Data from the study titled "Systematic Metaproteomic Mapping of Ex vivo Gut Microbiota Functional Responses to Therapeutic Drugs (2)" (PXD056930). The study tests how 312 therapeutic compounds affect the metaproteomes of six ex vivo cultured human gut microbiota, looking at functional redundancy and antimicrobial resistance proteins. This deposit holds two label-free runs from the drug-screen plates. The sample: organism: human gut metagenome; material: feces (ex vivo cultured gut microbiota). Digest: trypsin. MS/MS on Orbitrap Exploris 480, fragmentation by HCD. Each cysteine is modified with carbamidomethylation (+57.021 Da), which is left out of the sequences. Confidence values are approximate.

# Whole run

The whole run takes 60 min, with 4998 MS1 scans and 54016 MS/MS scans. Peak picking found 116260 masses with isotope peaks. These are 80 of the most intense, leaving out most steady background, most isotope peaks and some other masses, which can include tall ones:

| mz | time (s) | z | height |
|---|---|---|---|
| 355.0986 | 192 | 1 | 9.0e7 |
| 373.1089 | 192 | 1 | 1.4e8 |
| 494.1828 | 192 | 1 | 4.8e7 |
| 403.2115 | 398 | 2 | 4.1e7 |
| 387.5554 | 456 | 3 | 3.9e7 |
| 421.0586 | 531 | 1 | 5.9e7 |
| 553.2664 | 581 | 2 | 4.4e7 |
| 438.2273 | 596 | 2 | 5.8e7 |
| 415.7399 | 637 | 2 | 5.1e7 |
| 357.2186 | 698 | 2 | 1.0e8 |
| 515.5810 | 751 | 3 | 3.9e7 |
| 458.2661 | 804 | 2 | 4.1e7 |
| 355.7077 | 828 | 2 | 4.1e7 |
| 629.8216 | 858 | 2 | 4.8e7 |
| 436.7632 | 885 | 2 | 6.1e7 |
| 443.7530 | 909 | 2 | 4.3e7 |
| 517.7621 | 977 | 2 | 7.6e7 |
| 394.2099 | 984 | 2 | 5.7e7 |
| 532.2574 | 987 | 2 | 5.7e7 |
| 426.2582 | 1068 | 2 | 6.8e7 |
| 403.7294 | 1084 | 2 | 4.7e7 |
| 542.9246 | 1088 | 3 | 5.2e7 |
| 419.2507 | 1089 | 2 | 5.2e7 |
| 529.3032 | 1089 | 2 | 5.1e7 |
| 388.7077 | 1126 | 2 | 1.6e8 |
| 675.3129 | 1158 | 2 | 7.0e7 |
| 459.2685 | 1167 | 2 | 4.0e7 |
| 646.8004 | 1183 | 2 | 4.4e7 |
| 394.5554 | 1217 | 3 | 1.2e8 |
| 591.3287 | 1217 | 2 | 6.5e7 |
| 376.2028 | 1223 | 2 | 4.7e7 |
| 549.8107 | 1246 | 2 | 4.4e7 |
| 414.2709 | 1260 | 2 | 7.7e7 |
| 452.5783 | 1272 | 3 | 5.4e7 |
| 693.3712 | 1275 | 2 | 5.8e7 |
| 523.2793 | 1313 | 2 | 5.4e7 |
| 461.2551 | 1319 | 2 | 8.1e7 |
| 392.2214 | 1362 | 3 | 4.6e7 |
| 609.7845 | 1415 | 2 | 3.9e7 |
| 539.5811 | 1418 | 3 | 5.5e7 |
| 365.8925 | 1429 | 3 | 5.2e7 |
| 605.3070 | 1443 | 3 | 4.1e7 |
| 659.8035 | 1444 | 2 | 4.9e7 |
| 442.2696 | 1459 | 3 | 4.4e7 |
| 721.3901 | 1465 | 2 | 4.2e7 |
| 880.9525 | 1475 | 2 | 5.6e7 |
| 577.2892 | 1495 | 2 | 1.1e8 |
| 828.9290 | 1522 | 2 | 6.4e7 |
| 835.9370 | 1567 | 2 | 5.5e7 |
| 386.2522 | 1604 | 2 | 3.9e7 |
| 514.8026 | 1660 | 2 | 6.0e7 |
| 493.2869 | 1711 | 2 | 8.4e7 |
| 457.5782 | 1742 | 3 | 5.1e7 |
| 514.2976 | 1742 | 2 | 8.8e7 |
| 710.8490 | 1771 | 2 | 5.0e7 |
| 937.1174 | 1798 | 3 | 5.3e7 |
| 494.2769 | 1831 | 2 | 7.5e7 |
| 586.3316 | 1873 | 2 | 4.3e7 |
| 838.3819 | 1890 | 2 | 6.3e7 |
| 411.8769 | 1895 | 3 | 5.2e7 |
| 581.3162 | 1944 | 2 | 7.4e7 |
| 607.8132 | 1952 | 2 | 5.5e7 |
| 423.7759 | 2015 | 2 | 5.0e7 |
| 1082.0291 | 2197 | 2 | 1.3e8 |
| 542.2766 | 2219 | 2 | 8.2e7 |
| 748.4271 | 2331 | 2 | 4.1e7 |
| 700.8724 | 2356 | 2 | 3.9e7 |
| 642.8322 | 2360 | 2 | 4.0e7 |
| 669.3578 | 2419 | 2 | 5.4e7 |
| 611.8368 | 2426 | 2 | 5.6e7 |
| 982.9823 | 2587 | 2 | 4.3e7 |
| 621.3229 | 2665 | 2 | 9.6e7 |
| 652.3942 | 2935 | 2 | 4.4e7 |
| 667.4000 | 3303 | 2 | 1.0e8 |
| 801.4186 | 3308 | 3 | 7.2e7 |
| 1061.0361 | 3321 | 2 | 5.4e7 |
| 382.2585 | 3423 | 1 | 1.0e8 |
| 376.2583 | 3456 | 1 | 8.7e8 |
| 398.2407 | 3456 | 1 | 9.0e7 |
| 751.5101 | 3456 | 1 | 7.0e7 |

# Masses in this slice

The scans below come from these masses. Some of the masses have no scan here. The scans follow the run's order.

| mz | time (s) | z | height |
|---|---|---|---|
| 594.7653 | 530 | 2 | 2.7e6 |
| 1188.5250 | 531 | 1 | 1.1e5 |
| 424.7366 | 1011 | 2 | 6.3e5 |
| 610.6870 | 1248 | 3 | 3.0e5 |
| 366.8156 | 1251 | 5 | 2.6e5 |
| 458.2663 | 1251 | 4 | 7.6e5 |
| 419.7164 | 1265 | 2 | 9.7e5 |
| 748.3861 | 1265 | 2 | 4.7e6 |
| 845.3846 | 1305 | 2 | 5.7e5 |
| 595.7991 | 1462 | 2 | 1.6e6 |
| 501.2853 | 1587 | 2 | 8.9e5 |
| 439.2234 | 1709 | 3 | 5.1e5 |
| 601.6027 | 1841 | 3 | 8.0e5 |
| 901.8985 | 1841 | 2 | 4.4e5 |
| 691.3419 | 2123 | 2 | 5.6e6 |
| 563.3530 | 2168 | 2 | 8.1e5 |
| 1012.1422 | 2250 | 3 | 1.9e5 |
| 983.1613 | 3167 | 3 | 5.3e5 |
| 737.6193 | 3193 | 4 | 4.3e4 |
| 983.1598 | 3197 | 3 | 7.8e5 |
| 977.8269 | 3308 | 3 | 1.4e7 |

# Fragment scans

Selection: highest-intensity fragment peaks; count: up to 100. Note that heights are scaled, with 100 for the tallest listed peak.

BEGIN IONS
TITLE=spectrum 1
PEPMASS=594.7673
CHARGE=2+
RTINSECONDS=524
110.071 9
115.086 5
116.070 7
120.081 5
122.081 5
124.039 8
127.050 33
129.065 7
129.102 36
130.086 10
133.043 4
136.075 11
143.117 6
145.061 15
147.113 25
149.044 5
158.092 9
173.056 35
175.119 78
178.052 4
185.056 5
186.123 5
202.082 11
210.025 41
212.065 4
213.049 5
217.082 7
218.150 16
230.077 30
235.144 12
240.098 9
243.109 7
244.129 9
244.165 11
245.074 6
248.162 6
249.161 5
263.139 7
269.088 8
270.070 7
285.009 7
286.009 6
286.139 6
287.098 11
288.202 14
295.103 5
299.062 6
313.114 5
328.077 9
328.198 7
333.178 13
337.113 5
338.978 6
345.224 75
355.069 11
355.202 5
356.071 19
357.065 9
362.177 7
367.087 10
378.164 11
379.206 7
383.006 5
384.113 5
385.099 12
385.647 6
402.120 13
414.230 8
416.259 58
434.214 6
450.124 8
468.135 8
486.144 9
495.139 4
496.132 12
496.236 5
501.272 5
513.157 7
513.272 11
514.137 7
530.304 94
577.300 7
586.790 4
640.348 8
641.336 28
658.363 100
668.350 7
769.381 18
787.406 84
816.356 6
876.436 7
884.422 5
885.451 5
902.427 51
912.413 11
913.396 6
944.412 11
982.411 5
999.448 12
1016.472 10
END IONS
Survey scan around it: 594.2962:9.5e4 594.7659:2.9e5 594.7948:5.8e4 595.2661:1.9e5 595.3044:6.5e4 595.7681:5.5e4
Peak assignments: 129.065 = int AG, 145.061 = a2+, 158.092 = y1-NH3+, 173.056 = b2+, 175.119 = y1+, 202.082 = int DN-CO, 230.077 = int DN, 243.109 = int QN, 269.088 = b3-H2O+, 270.070 = b3-NH3+, 287.098 = b3+, 288.202 = y2+, 328.198 = y3-NH3+, 345.224 = y3+, 384.113 = b4-H2O+, 385.099 = b4-NH3+, 402.120 = b4+, 416.259 = y4+, 513.157 = b5-H2O+, 513.272 = y5-NH3+, 514.137 = b5-NH3+, 530.304 = y5+, 641.336 = y6-NH3+, 658.363 = y6+, 787.406 = y7+, 884.422 = y8-H2O+, 902.427 = y8+, 999.448 = y9-NH3+, 1016.472 = y9+
Proposed peptide: GDNDEQNAGIR (almost certain, 99%)

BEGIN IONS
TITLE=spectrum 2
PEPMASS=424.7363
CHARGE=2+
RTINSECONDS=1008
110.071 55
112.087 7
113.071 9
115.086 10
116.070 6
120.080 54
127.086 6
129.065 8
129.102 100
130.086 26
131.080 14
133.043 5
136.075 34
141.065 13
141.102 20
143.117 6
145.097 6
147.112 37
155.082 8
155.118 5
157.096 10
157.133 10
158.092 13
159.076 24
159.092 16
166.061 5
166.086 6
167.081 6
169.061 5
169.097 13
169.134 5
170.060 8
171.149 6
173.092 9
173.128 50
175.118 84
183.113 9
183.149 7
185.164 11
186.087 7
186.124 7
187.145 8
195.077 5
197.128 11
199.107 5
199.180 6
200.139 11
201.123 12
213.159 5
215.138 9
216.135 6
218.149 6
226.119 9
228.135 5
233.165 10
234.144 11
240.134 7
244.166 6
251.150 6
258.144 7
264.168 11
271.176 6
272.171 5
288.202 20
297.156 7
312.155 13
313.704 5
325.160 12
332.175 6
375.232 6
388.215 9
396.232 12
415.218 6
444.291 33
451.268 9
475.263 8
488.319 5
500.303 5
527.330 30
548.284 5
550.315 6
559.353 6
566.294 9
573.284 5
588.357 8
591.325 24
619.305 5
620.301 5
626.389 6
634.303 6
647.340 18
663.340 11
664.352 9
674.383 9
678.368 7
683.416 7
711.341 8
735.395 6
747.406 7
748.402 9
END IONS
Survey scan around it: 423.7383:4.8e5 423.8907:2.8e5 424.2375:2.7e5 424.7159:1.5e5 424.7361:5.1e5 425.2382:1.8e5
Peak assignments: 112.087 = imm R-NH3, 131.080 = a2+, 141.065 = b2-H2O+, 158.092 = y1-NH3+, 159.076 = b2+, 175.118 = y1+, 240.134 = b3-H2O+, 258.144 = b3+, 271.176 = y2-NH3+, 288.202 = y2+, 444.291 = y4+, 527.330 = y5-CH4SO+, 591.325 = y5+, 683.416 = y7-CH4SO+
Proposed peptide: TGVM[Oxidation]GVIR (almost certain, 99%)

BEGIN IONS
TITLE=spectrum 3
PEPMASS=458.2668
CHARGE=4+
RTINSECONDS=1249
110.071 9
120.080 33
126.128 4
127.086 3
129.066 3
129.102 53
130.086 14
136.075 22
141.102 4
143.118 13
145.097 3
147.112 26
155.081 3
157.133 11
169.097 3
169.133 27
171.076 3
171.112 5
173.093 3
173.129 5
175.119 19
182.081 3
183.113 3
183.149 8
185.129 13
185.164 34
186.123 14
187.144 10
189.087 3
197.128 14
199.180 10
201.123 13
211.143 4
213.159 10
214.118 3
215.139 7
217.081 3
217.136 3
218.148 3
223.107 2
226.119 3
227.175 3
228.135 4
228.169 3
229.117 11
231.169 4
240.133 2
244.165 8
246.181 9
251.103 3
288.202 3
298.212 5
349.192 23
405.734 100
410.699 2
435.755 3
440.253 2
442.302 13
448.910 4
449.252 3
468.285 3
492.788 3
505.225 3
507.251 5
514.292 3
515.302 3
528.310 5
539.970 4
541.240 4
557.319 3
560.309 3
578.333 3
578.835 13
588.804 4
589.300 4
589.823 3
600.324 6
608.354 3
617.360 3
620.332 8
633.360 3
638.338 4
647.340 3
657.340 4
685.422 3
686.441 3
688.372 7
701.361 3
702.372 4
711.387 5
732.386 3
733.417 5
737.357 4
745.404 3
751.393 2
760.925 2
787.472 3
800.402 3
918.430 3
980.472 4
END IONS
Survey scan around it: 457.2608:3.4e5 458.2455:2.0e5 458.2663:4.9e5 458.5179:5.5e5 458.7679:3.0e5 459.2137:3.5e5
Peak assignments: 110.071 = imm H, 129.102 = y1-H2O+, 130.086 = y1-NH3+, 147.112 = y1+, 173.129 = y3++, 185.164 = a2+, 213.159 = b2+, 228.169 = y2-H2O+, 246.181 = y2+, 442.302 = y4+, 468.285 = y8++, 539.970 = y15+++, 557.319 = y5+, 589.823 = y11++, 638.338 = y12-H2O++, 647.340 = y12++, 685.422 = y6+, 711.387 = y13++, 760.925 = y14++
Proposed peptide: IVPVKDAGDHIKDPVVK (almost certain, 99%)

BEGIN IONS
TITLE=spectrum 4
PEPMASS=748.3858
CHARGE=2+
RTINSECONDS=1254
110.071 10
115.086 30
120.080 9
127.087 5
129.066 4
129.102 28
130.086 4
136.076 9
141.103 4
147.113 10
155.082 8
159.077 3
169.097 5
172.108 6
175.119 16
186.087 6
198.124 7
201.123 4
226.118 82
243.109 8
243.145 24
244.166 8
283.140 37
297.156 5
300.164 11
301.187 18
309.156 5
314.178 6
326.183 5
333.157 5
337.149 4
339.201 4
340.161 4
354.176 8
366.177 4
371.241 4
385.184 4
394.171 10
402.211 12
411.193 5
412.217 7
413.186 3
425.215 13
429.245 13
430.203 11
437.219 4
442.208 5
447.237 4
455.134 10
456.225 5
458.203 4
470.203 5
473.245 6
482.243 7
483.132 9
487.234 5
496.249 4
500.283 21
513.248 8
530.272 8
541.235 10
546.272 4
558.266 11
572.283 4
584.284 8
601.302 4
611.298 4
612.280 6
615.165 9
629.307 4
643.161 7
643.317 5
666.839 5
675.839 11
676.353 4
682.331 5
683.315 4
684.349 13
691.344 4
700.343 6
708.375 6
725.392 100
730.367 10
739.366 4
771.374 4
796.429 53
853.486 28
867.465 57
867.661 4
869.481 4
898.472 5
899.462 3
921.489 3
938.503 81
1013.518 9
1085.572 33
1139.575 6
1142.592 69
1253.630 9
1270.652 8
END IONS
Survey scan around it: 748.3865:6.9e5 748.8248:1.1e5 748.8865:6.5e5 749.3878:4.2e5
Peak assignments: -
Proposed peptide: no confident match

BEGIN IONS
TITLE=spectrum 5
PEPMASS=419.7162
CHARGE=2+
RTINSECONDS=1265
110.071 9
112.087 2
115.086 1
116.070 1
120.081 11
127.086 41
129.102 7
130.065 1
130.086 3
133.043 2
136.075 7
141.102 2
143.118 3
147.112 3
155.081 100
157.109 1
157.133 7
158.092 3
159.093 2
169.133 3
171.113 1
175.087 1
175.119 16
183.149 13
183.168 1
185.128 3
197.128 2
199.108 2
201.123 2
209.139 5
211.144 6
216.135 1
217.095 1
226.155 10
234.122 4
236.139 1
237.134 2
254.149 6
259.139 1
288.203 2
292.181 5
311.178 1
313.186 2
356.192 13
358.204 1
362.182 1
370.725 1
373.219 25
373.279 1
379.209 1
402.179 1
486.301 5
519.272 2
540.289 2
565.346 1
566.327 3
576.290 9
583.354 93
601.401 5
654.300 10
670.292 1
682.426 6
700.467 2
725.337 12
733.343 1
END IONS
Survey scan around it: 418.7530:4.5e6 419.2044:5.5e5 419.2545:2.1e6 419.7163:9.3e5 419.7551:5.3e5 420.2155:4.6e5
Peak assignments: 112.087 = imm R-NH3, 120.081 = imm F, 157.109 = y1-H2O+, 157.133 = a2+, 158.092 = y1-NH3+, 175.119 = y1+, 185.128 = b2+, 362.182 = y3-NH3+, 379.209 = y3+, 654.300 = y6+, 725.337 = y7+
Proposed peptide: IAGSMGFR (highly likely, 90%)

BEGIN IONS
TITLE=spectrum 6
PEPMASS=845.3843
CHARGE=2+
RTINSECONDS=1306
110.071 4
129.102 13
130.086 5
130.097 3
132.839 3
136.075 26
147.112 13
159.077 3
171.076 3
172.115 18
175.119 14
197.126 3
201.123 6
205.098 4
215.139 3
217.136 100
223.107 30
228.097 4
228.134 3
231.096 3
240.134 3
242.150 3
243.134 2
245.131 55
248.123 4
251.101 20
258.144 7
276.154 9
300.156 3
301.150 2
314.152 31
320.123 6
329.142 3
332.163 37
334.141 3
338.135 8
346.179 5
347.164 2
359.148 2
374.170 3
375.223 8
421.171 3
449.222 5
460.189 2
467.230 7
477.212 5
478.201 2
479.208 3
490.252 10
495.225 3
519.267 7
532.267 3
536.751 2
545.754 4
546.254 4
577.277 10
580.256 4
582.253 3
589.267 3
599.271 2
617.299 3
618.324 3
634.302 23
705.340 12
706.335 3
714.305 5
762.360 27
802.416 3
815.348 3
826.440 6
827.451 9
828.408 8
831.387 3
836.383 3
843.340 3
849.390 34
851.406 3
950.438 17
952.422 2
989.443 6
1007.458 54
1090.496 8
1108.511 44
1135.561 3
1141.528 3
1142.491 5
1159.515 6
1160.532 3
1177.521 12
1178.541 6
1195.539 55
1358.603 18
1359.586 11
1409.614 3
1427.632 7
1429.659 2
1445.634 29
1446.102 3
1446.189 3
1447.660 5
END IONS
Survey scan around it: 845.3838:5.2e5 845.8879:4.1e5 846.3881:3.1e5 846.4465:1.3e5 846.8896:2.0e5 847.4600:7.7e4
Peak assignments: 129.102 = y1-H2O+, 130.086 = y1-NH3+, 136.075 = imm Y, 147.112 = y1+, 159.077 = int TG, 201.123 = int LS, 217.136 = a2+, 223.107 = int SY-CO, 245.131 = b2+, 251.101 = int SY, 258.144 = y2-H2O+, 276.154 = y2+, 314.152 = b3-H2O+, 320.123 = int SYS-H2O, 332.163 = b3+, 338.135 = int SYS, 375.223 = y3+, 467.230 = a4+, 477.212 = b4-H2O+, 490.252 = y4+, 495.225 = b4+, 545.754 = y12-H2O++, 546.254 = y12-H2O++ isotope, 577.277 = y5+, 582.253 = b5+, 589.267 = y13-H2O++, 634.302 = y6+, 705.340 = y7+, 762.360 = y8+, 831.387 = y9-H2O+, 836.383 = prec-H2O++, 849.390 = y9+, 950.438 = y10+, 989.443 = y11-H2O+, 1007.458 = y11+, 1090.496 = y12-H2O+, 1108.511 = y12+, 1177.521 = y13-H2O+, 1195.539 = y13+, 1358.603 = y14+, 1427.632 = y15-H2O+, 1445.634 = y15+
Proposed peptide: MLSYSTGTSGAGSDVEK (almost certain, 99%)

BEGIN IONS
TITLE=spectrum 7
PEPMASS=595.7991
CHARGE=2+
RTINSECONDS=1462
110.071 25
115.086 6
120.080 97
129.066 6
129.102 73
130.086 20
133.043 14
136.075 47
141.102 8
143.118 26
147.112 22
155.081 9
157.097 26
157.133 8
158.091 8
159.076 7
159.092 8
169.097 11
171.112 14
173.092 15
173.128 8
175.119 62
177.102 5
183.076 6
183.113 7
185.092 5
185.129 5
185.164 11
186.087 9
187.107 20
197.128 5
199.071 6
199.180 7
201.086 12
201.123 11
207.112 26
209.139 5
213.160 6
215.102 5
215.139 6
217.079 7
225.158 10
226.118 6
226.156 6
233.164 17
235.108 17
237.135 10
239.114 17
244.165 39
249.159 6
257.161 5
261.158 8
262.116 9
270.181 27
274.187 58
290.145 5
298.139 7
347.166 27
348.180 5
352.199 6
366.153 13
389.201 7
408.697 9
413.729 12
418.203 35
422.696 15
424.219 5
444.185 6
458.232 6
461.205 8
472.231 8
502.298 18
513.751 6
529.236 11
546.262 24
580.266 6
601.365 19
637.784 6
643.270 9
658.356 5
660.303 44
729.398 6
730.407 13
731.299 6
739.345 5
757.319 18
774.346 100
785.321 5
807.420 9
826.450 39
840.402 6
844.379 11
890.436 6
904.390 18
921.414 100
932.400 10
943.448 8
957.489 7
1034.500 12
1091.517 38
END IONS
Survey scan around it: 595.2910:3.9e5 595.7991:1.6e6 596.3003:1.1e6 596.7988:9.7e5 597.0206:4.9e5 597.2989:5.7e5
Peak assignments: 120.080 = imm F, 129.066 = int AG, 129.102 = a2+, 143.118 = int GL-CO, 157.097 = b2+, 158.091 = y1-NH3+, 171.112 = int GL, 175.119 = y1+, 233.164 = int LF-CO, 261.158 = int LF, 262.116 = int FN, 270.181 = b3+, 290.145 = y2+, 347.166 = y3+, 418.203 = y4+, 529.236 = y5-NH3+, 546.262 = y5+, 660.303 = y6+, 757.319 = y7-NH3+, 774.346 = y7+, 904.390 = y8-NH3+, 921.414 = y8+, 1034.500 = y9+, 1091.517 = y10+
Proposed peptide: VGLFNNQAGDR (almost certain, 99%)

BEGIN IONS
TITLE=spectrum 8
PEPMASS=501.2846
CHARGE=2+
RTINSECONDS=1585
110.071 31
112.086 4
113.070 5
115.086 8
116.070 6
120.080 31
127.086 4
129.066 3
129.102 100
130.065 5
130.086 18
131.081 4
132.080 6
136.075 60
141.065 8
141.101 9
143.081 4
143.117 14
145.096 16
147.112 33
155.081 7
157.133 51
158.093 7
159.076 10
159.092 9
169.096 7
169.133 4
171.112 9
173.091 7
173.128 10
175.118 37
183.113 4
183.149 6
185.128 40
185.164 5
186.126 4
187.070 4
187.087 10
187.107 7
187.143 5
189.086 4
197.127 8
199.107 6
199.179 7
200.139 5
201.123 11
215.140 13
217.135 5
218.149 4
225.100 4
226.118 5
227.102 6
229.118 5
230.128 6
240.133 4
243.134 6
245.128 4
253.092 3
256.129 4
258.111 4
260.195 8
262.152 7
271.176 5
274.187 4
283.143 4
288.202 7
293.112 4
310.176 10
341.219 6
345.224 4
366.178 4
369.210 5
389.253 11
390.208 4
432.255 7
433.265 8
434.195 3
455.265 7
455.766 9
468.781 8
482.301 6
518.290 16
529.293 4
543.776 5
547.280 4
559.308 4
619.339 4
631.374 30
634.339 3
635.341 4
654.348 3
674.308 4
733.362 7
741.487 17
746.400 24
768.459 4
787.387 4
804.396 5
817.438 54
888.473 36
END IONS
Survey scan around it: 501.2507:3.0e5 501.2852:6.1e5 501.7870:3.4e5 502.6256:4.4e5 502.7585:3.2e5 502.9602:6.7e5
Peak assignments: 112.086 = imm R-NH3, 157.133 = a2+, 158.093 = y1-NH3+, 175.118 = y1+, 185.128 = b2+, 271.176 = y2-NH3+, 288.202 = y2+, 389.253 = y3+, 518.290 = y4+, 631.374 = y5+, 746.400 = y6+, 817.438 = y7+, 888.473 = y8+
Proposed peptide: LAADLETIR (almost certain, 99%)

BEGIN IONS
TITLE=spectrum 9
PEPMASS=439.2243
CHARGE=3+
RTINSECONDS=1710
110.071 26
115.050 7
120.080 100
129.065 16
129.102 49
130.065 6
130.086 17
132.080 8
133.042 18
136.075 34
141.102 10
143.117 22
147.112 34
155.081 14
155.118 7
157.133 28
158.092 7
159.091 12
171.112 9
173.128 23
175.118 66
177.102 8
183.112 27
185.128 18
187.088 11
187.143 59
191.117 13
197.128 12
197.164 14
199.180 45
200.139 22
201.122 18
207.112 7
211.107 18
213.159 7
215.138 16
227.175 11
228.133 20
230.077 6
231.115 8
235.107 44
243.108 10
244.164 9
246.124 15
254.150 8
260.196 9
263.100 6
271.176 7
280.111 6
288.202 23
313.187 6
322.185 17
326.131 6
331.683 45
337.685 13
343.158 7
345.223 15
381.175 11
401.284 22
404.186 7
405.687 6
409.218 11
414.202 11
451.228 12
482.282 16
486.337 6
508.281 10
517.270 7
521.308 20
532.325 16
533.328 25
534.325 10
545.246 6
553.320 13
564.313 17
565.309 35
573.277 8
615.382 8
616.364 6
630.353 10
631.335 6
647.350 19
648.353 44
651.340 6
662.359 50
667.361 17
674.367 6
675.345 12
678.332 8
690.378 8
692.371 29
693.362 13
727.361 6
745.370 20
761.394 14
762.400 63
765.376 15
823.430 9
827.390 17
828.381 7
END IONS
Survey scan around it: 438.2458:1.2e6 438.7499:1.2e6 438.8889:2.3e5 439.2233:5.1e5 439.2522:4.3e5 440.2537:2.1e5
Peak assignments: 110.071 = imm H, 120.080 = imm F, 133.042 = imm C(cam), 158.092 = y1-NH3+, 175.118 = y1+, 199.180 = a2+, 227.175 = b2+, 271.176 = y2-NH3+, 288.202 = y2+, 345.223 = y3+, 405.687 = y7-NH3++, 414.202 = y7++, 482.282 = y4+, 545.246 = y9++, 553.320 = y5+, 667.361 = y6+, 827.390 = y7+
Proposed peptide: LIDFCNAHGIR (almost certain, 99%)

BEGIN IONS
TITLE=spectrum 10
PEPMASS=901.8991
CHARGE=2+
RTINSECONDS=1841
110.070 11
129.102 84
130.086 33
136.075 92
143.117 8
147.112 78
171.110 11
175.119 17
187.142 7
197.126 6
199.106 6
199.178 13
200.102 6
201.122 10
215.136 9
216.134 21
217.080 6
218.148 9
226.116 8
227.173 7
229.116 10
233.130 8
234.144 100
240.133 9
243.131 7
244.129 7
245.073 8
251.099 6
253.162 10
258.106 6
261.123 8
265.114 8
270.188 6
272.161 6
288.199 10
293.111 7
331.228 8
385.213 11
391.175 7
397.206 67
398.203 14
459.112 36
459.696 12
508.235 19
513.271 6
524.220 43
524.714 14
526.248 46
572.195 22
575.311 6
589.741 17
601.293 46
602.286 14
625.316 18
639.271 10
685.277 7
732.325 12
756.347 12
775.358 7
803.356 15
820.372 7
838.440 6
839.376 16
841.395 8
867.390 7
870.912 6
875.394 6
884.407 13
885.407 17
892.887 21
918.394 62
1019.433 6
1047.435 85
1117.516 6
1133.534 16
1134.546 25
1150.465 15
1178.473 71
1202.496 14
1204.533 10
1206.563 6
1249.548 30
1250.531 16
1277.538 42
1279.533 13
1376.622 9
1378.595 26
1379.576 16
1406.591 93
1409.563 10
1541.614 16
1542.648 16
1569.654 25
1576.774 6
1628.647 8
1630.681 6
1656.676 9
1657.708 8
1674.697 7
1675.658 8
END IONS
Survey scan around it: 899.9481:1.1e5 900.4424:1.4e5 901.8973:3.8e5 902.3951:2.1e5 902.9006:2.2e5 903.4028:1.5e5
Peak assignments: 129.102 = y1-H2O+, 130.086 = y1-NH3+, 136.075 = imm Y, 147.112 = y1+, 216.134 = y2-H2O+, 234.144 = y2+, 253.162 = b2-NH3+, 270.188 = b2+, 385.213 = b3+, 397.206 = y3+, 601.293 = b5+, 732.325 = b6+, 803.356 = b7+, 892.887 = prec-H2O++, 1202.496 = y10+, 1378.595 = a12+, 1406.591 = b12+, 1569.654 = b13+, 1656.676 = b14+
Proposed peptide: IRDTDMAEEMVN[Deamidated]YSK (almost certain, 98%)

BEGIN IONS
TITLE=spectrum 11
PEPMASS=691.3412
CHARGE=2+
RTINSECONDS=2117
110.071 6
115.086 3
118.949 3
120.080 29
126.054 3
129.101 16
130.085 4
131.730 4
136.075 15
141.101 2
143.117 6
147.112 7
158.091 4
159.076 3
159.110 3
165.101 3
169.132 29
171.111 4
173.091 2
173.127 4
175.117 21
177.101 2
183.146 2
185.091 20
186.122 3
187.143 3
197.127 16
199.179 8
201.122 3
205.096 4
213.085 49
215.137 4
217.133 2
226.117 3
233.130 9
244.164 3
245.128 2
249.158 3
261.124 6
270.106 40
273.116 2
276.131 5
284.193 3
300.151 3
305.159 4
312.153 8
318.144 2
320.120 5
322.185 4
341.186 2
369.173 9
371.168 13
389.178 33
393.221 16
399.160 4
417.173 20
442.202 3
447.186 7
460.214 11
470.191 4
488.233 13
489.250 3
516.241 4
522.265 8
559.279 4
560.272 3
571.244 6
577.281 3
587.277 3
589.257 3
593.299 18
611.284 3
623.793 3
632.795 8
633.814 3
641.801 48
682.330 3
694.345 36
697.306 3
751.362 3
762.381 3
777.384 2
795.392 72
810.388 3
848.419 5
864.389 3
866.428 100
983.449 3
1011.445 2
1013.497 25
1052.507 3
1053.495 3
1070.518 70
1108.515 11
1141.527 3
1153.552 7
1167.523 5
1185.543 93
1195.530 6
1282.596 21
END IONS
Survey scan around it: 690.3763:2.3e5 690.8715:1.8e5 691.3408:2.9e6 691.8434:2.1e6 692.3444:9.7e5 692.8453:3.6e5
Peak assignments: 120.080 = imm F, 158.091 = y1-NH3+, 169.132 = a2+, 173.091 = int AT, 175.117 = y1+, 177.101 = int GF-CO, 185.091 = int PD-CO, 197.127 = b2+, 205.096 = int GF, 213.085 = int PD, 270.106 = int PDG, 276.131 = int GFA, 305.159 = y2-NH3+, 312.153 = b3+, 320.120 = int DGF, 322.185 = y2+, 369.173 = b4+, 393.221 = y3+, 417.173 = int PDGF, 516.241 = b5+, 522.265 = y4+, 559.279 = a6+, 587.277 = b6+, 589.257 = int PDGFAT, 593.299 = y5+, 632.795 = y12-H2O++, 641.801 = y12++, 682.330 = prec-H2O++, 694.345 = y6+, 777.384 = y7-H2O+, 795.392 = y7+, 848.419 = y8-H2O+, 866.428 = y8+, 1013.497 = y9+, 1052.507 = y10-H2O+, 1053.495 = y10-NH3+, 1070.518 = y10+, 1167.523 = y11-H2O+, 1185.543 = y11+, 1282.596 = y12+
Proposed peptide: VPDGFATTAEAFR (almost certain, 99%)

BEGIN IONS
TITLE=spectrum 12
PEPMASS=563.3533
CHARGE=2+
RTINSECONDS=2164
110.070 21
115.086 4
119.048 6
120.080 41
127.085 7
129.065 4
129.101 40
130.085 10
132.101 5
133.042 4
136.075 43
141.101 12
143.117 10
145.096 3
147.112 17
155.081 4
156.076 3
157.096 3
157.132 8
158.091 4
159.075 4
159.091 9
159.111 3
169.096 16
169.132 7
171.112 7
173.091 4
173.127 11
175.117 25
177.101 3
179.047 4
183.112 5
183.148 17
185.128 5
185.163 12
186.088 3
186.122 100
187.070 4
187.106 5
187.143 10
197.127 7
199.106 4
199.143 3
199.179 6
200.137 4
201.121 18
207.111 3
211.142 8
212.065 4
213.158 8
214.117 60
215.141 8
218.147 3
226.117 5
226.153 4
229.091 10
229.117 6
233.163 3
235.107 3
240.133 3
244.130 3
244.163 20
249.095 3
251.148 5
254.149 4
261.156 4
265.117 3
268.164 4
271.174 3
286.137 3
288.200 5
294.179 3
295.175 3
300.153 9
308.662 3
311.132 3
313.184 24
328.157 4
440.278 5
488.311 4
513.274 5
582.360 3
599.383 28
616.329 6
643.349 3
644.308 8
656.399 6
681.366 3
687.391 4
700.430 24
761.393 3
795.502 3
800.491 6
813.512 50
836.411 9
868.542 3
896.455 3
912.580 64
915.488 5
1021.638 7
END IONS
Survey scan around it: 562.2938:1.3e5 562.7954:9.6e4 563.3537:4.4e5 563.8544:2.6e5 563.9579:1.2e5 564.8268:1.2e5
Peak assignments: 158.091 = y1-NH3+, 175.117 = y1+, 186.122 = a2+, 214.117 = b2+, 271.174 = y2-NH3+, 288.200 = y2+, 295.175 = b3-H2O+, 300.153 = int TPT, 313.184 = b3+, 582.360 = y5-NH3+, 599.383 = y5+, 700.430 = y6+, 795.502 = y7-H2O+, 813.512 = y7+, 912.580 = y8+
Proposed peptide: NVVLTPTILR (almost certain, 99%)

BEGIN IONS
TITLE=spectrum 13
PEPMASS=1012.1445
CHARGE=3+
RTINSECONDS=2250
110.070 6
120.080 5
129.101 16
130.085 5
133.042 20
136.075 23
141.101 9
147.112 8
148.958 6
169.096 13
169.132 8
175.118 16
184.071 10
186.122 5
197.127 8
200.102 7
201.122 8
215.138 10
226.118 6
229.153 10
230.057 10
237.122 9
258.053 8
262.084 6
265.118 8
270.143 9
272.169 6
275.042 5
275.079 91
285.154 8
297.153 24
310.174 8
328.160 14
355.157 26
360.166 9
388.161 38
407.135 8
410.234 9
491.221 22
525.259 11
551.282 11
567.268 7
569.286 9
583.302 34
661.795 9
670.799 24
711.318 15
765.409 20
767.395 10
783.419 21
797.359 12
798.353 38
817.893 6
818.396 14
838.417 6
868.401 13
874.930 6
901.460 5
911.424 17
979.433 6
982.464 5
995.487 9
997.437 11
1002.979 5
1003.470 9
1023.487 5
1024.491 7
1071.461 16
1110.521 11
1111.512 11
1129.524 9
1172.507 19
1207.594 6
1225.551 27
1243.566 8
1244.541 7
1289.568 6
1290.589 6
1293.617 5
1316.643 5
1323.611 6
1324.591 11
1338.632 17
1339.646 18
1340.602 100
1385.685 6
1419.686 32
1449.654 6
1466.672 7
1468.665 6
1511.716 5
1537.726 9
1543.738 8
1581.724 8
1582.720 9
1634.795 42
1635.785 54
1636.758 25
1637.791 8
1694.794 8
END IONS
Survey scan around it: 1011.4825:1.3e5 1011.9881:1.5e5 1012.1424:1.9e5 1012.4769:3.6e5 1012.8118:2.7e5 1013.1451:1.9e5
Peak assignments: 133.042 = imm C(cam), 136.075 = imm Y, 175.118 = y1+, 237.122 = a2+, 265.118 = b2+, 270.143 = int PAT, 407.135 = b3-H2O+, 661.795 = y13-H2O++, 670.799 = y13++, 711.318 = y7+, 798.353 = y8+, 911.424 = y9+, 982.464 = b19++, 1071.461 = y10+, 1110.521 = b21-NH3++, 1172.507 = y11+, 1225.551 = y12-H2O+, 1243.566 = y12+, 1324.591 = b12+, 1340.602 = y13+, 1581.724 = b15+, 1582.720 = b15+ isotope, 1694.794 = b16+
Proposed peptide: YTCSSTDANKPVSLGIPATCLSGGGAMYR (highly likely, 90%)

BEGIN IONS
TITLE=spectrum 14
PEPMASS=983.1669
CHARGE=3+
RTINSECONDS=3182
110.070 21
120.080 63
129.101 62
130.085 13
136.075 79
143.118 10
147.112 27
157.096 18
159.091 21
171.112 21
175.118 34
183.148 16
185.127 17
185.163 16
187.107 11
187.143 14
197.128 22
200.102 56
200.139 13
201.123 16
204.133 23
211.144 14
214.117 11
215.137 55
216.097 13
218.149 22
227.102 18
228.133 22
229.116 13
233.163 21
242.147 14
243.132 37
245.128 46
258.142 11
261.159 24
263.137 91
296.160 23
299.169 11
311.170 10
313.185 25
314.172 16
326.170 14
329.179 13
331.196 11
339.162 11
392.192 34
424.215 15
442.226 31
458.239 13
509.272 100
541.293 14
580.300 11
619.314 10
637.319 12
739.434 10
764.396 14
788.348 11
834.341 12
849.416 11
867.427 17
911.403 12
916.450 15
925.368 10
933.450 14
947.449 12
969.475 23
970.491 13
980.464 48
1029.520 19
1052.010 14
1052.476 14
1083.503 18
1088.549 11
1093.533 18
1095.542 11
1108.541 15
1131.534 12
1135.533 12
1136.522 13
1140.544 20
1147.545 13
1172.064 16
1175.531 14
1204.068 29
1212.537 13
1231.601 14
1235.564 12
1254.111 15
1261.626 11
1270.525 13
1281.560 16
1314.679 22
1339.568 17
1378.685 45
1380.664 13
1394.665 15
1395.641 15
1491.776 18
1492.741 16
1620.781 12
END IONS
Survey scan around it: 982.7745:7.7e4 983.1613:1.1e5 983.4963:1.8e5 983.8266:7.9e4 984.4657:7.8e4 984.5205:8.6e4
Peak assignments: 129.101 = y1-H2O+, 130.085 = y1-NH3+, 147.112 = y1+, 187.107 = y2-NH3+, 204.133 = y2+, 215.137 = a2+, 228.133 = int VGA, 242.147 = int GAI, 243.132 = b2+, 296.160 = b3-H2O+, 299.169 = int AQV, 313.185 = int IAQ, 314.172 = b3+, 329.179 = int GAIS, 424.215 = b4-H2O+, 442.226 = b4+, 541.293 = b5+, 580.300 = b6-H2O+, 764.396 = y7+, 947.449 = y18++, 980.464 = y9+, 1083.503 = y21++, 1093.533 = y10+, 1131.534 = y22-NH3++, 1204.068 = y24++, 1314.679 = y13-CH4SO+, 1378.685 = y13+, 1491.776 = y14+, 1620.781 = y15+
Proposed peptide: EIAQVGAISANSDAEIGDIISEAM[Oxidation]DKVGK (highly likely, 90%)

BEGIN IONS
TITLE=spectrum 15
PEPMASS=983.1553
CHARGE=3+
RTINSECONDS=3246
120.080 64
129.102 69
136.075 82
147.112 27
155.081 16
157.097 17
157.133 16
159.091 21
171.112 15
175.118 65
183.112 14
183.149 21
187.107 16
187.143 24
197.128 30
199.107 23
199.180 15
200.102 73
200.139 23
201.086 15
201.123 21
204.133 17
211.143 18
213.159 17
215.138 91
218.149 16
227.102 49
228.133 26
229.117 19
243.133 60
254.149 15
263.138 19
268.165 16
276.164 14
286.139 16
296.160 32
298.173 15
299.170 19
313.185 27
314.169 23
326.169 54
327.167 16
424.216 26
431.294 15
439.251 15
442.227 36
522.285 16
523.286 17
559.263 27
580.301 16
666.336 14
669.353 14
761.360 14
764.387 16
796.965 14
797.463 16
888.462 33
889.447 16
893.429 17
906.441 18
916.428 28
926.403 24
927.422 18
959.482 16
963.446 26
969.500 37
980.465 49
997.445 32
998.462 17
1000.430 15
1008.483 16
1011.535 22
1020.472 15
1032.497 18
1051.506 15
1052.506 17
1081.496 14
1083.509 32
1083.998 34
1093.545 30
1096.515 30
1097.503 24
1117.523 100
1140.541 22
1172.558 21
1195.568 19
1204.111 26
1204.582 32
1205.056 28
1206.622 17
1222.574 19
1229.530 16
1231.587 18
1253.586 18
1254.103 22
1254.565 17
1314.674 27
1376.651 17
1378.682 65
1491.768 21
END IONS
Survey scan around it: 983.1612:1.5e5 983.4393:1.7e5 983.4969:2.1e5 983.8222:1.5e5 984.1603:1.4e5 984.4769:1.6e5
The same precursor as scan 14. Recurring here: that scan's y1+, y2+, y7+, y9+, y10+, y13+, y14+ and y21++.
Peak assignments: 129.102 = y1-H2O+, 147.112 = y1+, 187.107 = y2-NH3+, 204.133 = y2+, 215.138 = a2+, 228.133 = int VGA, 243.133 = b2+, 286.139 = int IGD, 296.160 = b3-H2O+, 299.170 = int AQV, 313.185 = int IAQ, 314.169 = b3+, 424.216 = b4-H2O+, 431.294 = y4+, 442.227 = b4+, 523.286 = b5-H2O+, 580.301 = b6-H2O+, 669.353 = b7+, 764.387 = y7+, 893.429 = y8+, 963.446 = y9-NH3+, 980.465 = y9+, 1051.506 = y21-CH4SO++, 1083.509 = y21++, 1093.545 = y10+, 1195.568 = y24-NH3++, 1206.622 = y11+, 1314.674 = y13-CH4SO+, 1378.682 = y13+, 1491.768 = y14+
Proposed peptide: EIAQVGAISANSDAEIGDIISEAM[Oxidation]DKVGK (almost certain, 99%)

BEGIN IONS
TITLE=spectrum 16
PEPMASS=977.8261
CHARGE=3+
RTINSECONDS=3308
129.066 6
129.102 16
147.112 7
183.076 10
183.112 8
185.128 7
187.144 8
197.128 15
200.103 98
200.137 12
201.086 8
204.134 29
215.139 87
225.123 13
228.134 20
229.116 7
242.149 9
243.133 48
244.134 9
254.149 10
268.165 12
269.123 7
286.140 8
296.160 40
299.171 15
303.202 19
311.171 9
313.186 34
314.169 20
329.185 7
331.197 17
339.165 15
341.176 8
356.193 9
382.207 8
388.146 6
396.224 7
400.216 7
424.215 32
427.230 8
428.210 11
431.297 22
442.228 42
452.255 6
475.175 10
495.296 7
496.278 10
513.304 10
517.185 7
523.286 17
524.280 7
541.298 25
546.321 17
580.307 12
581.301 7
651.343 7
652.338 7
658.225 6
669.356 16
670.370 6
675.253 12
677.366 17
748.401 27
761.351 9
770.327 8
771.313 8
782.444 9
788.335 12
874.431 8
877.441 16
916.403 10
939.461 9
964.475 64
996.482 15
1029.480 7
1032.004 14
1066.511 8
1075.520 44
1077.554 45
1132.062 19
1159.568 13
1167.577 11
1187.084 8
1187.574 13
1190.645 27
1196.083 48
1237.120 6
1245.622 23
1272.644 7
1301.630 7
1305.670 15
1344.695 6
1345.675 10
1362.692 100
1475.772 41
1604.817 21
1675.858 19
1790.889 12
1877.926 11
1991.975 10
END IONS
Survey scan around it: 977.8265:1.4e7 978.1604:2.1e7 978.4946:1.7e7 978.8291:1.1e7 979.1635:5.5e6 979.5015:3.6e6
Compared with scan 15, this peptide measures about 15.99 Da lighter. Shared peaks include that scan's b2+, b3+, b4+, b7+, y1+, y2+ and y4+. Shifted by that mass: scan 15's y7+ to 748.401, y8+ to 877.441, y9+ to 964.475, y10+ to 1077.554, y11+ to 1190.645.
Peak assignments: 129.066 = int GA, 129.102 = y1-H2O+, 147.112 = y1+, 183.076 = int AE-H2O, 185.128 = int IA, 200.103 = int AQ, 200.137 = int QV-CO, 201.086 = int AE, 204.134 = y2+, 215.139 = a2+, 225.123 = b2-H2O+, 228.134 = int QV, 242.149 = int GAI, 243.133 = b2+, 286.140 = int IGD, 296.160 = b3-H2O+, 299.171 = int AQV, 303.202 = y3+, 313.186 = int IAQ, 314.169 = b3+, 356.193 = int AQVG, 388.146 = int ANSD, 400.216 = int DKVG, 424.215 = b4-H2O+, 431.297 = y4+, 442.228 = b4+, 513.304 = a5+, 523.286 = b5-H2O+, 541.298 = b5+, 546.321 = y5+, 580.307 = b6-H2O+, 651.343 = b7-H2O+, 669.356 = b7+, 677.366 = y6+, 748.401 = y7+, 782.444 = b8+, 877.441 = y8+, 939.461 = y18++, 964.475 = y9+, 996.482 = y19++, 1032.004 = y20++, 1066.511 = y21-H2O++, 1075.520 = y21++, 1077.554 = y10+, 1132.062 = y22++, 1167.577 = y23++, 1187.084 = y24-H2O++, 1187.574 = y24-NH3++, 1190.645 = y11+, 1196.083 = y24++, 1237.120 = y25-NH3++, 1245.622 = y25++, 1305.670 = y12+, 1344.695 = y13-H2O+, 1345.675 = y13-NH3+, 1362.692 = y13+, 1475.772 = y14+, 1604.817 = y15+, 1675.858 = y16+, 1790.889 = y17+, 1877.926 = y18+, 1991.975 = y19+
Proposed peptide: EIAQVGAISANSDAEIGDIISEAMDKVGK (almost certain, 99%)

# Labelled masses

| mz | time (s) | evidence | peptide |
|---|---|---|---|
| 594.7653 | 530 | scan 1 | GDNDEQNAGIR |
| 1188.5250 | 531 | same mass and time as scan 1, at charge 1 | GDNDEQNAGIR |
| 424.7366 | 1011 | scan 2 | TGVM[Oxidation]GVIR |
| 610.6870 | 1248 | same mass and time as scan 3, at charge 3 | IVPVKDAGDHIKDPVVK |
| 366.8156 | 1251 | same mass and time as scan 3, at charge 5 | IVPVKDAGDHIKDPVVK |
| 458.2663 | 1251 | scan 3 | IVPVKDAGDHIKDPVVK |
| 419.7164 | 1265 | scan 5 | IAGSMGFR |
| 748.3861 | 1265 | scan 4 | unknown |
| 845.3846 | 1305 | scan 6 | MLSYSTGTSGAGSDVEK |
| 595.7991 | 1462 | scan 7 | VGLFNNQAGDR |
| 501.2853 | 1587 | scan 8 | LAADLETIR |
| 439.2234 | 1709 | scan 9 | LIDFCNAHGIR |
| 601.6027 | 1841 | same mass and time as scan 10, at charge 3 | IRDTDMAEEMVN[Deamidated]YSK |
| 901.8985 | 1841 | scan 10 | IRDTDMAEEMVN[Deamidated]YSK |
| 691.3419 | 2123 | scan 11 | VPDGFATTAEAFR |
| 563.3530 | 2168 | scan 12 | NVVLTPTILR |
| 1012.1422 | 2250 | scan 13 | YTCSSTDANKPVSLGIPATCLSGGGAMYR |
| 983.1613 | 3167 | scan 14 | EIAQVGAISANSDAEIGDIISEAM[Oxidation]DKVGK |
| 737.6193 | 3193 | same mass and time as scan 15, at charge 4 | EIAQVGAISANSDAEIGDIISEAM[Oxidation]DKVGK |
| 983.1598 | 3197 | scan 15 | EIAQVGAISANSDAEIGDIISEAM[Oxidation]DKVGK |
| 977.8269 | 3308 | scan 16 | EIAQVGAISANSDAEIGDIISEAMDKVGK |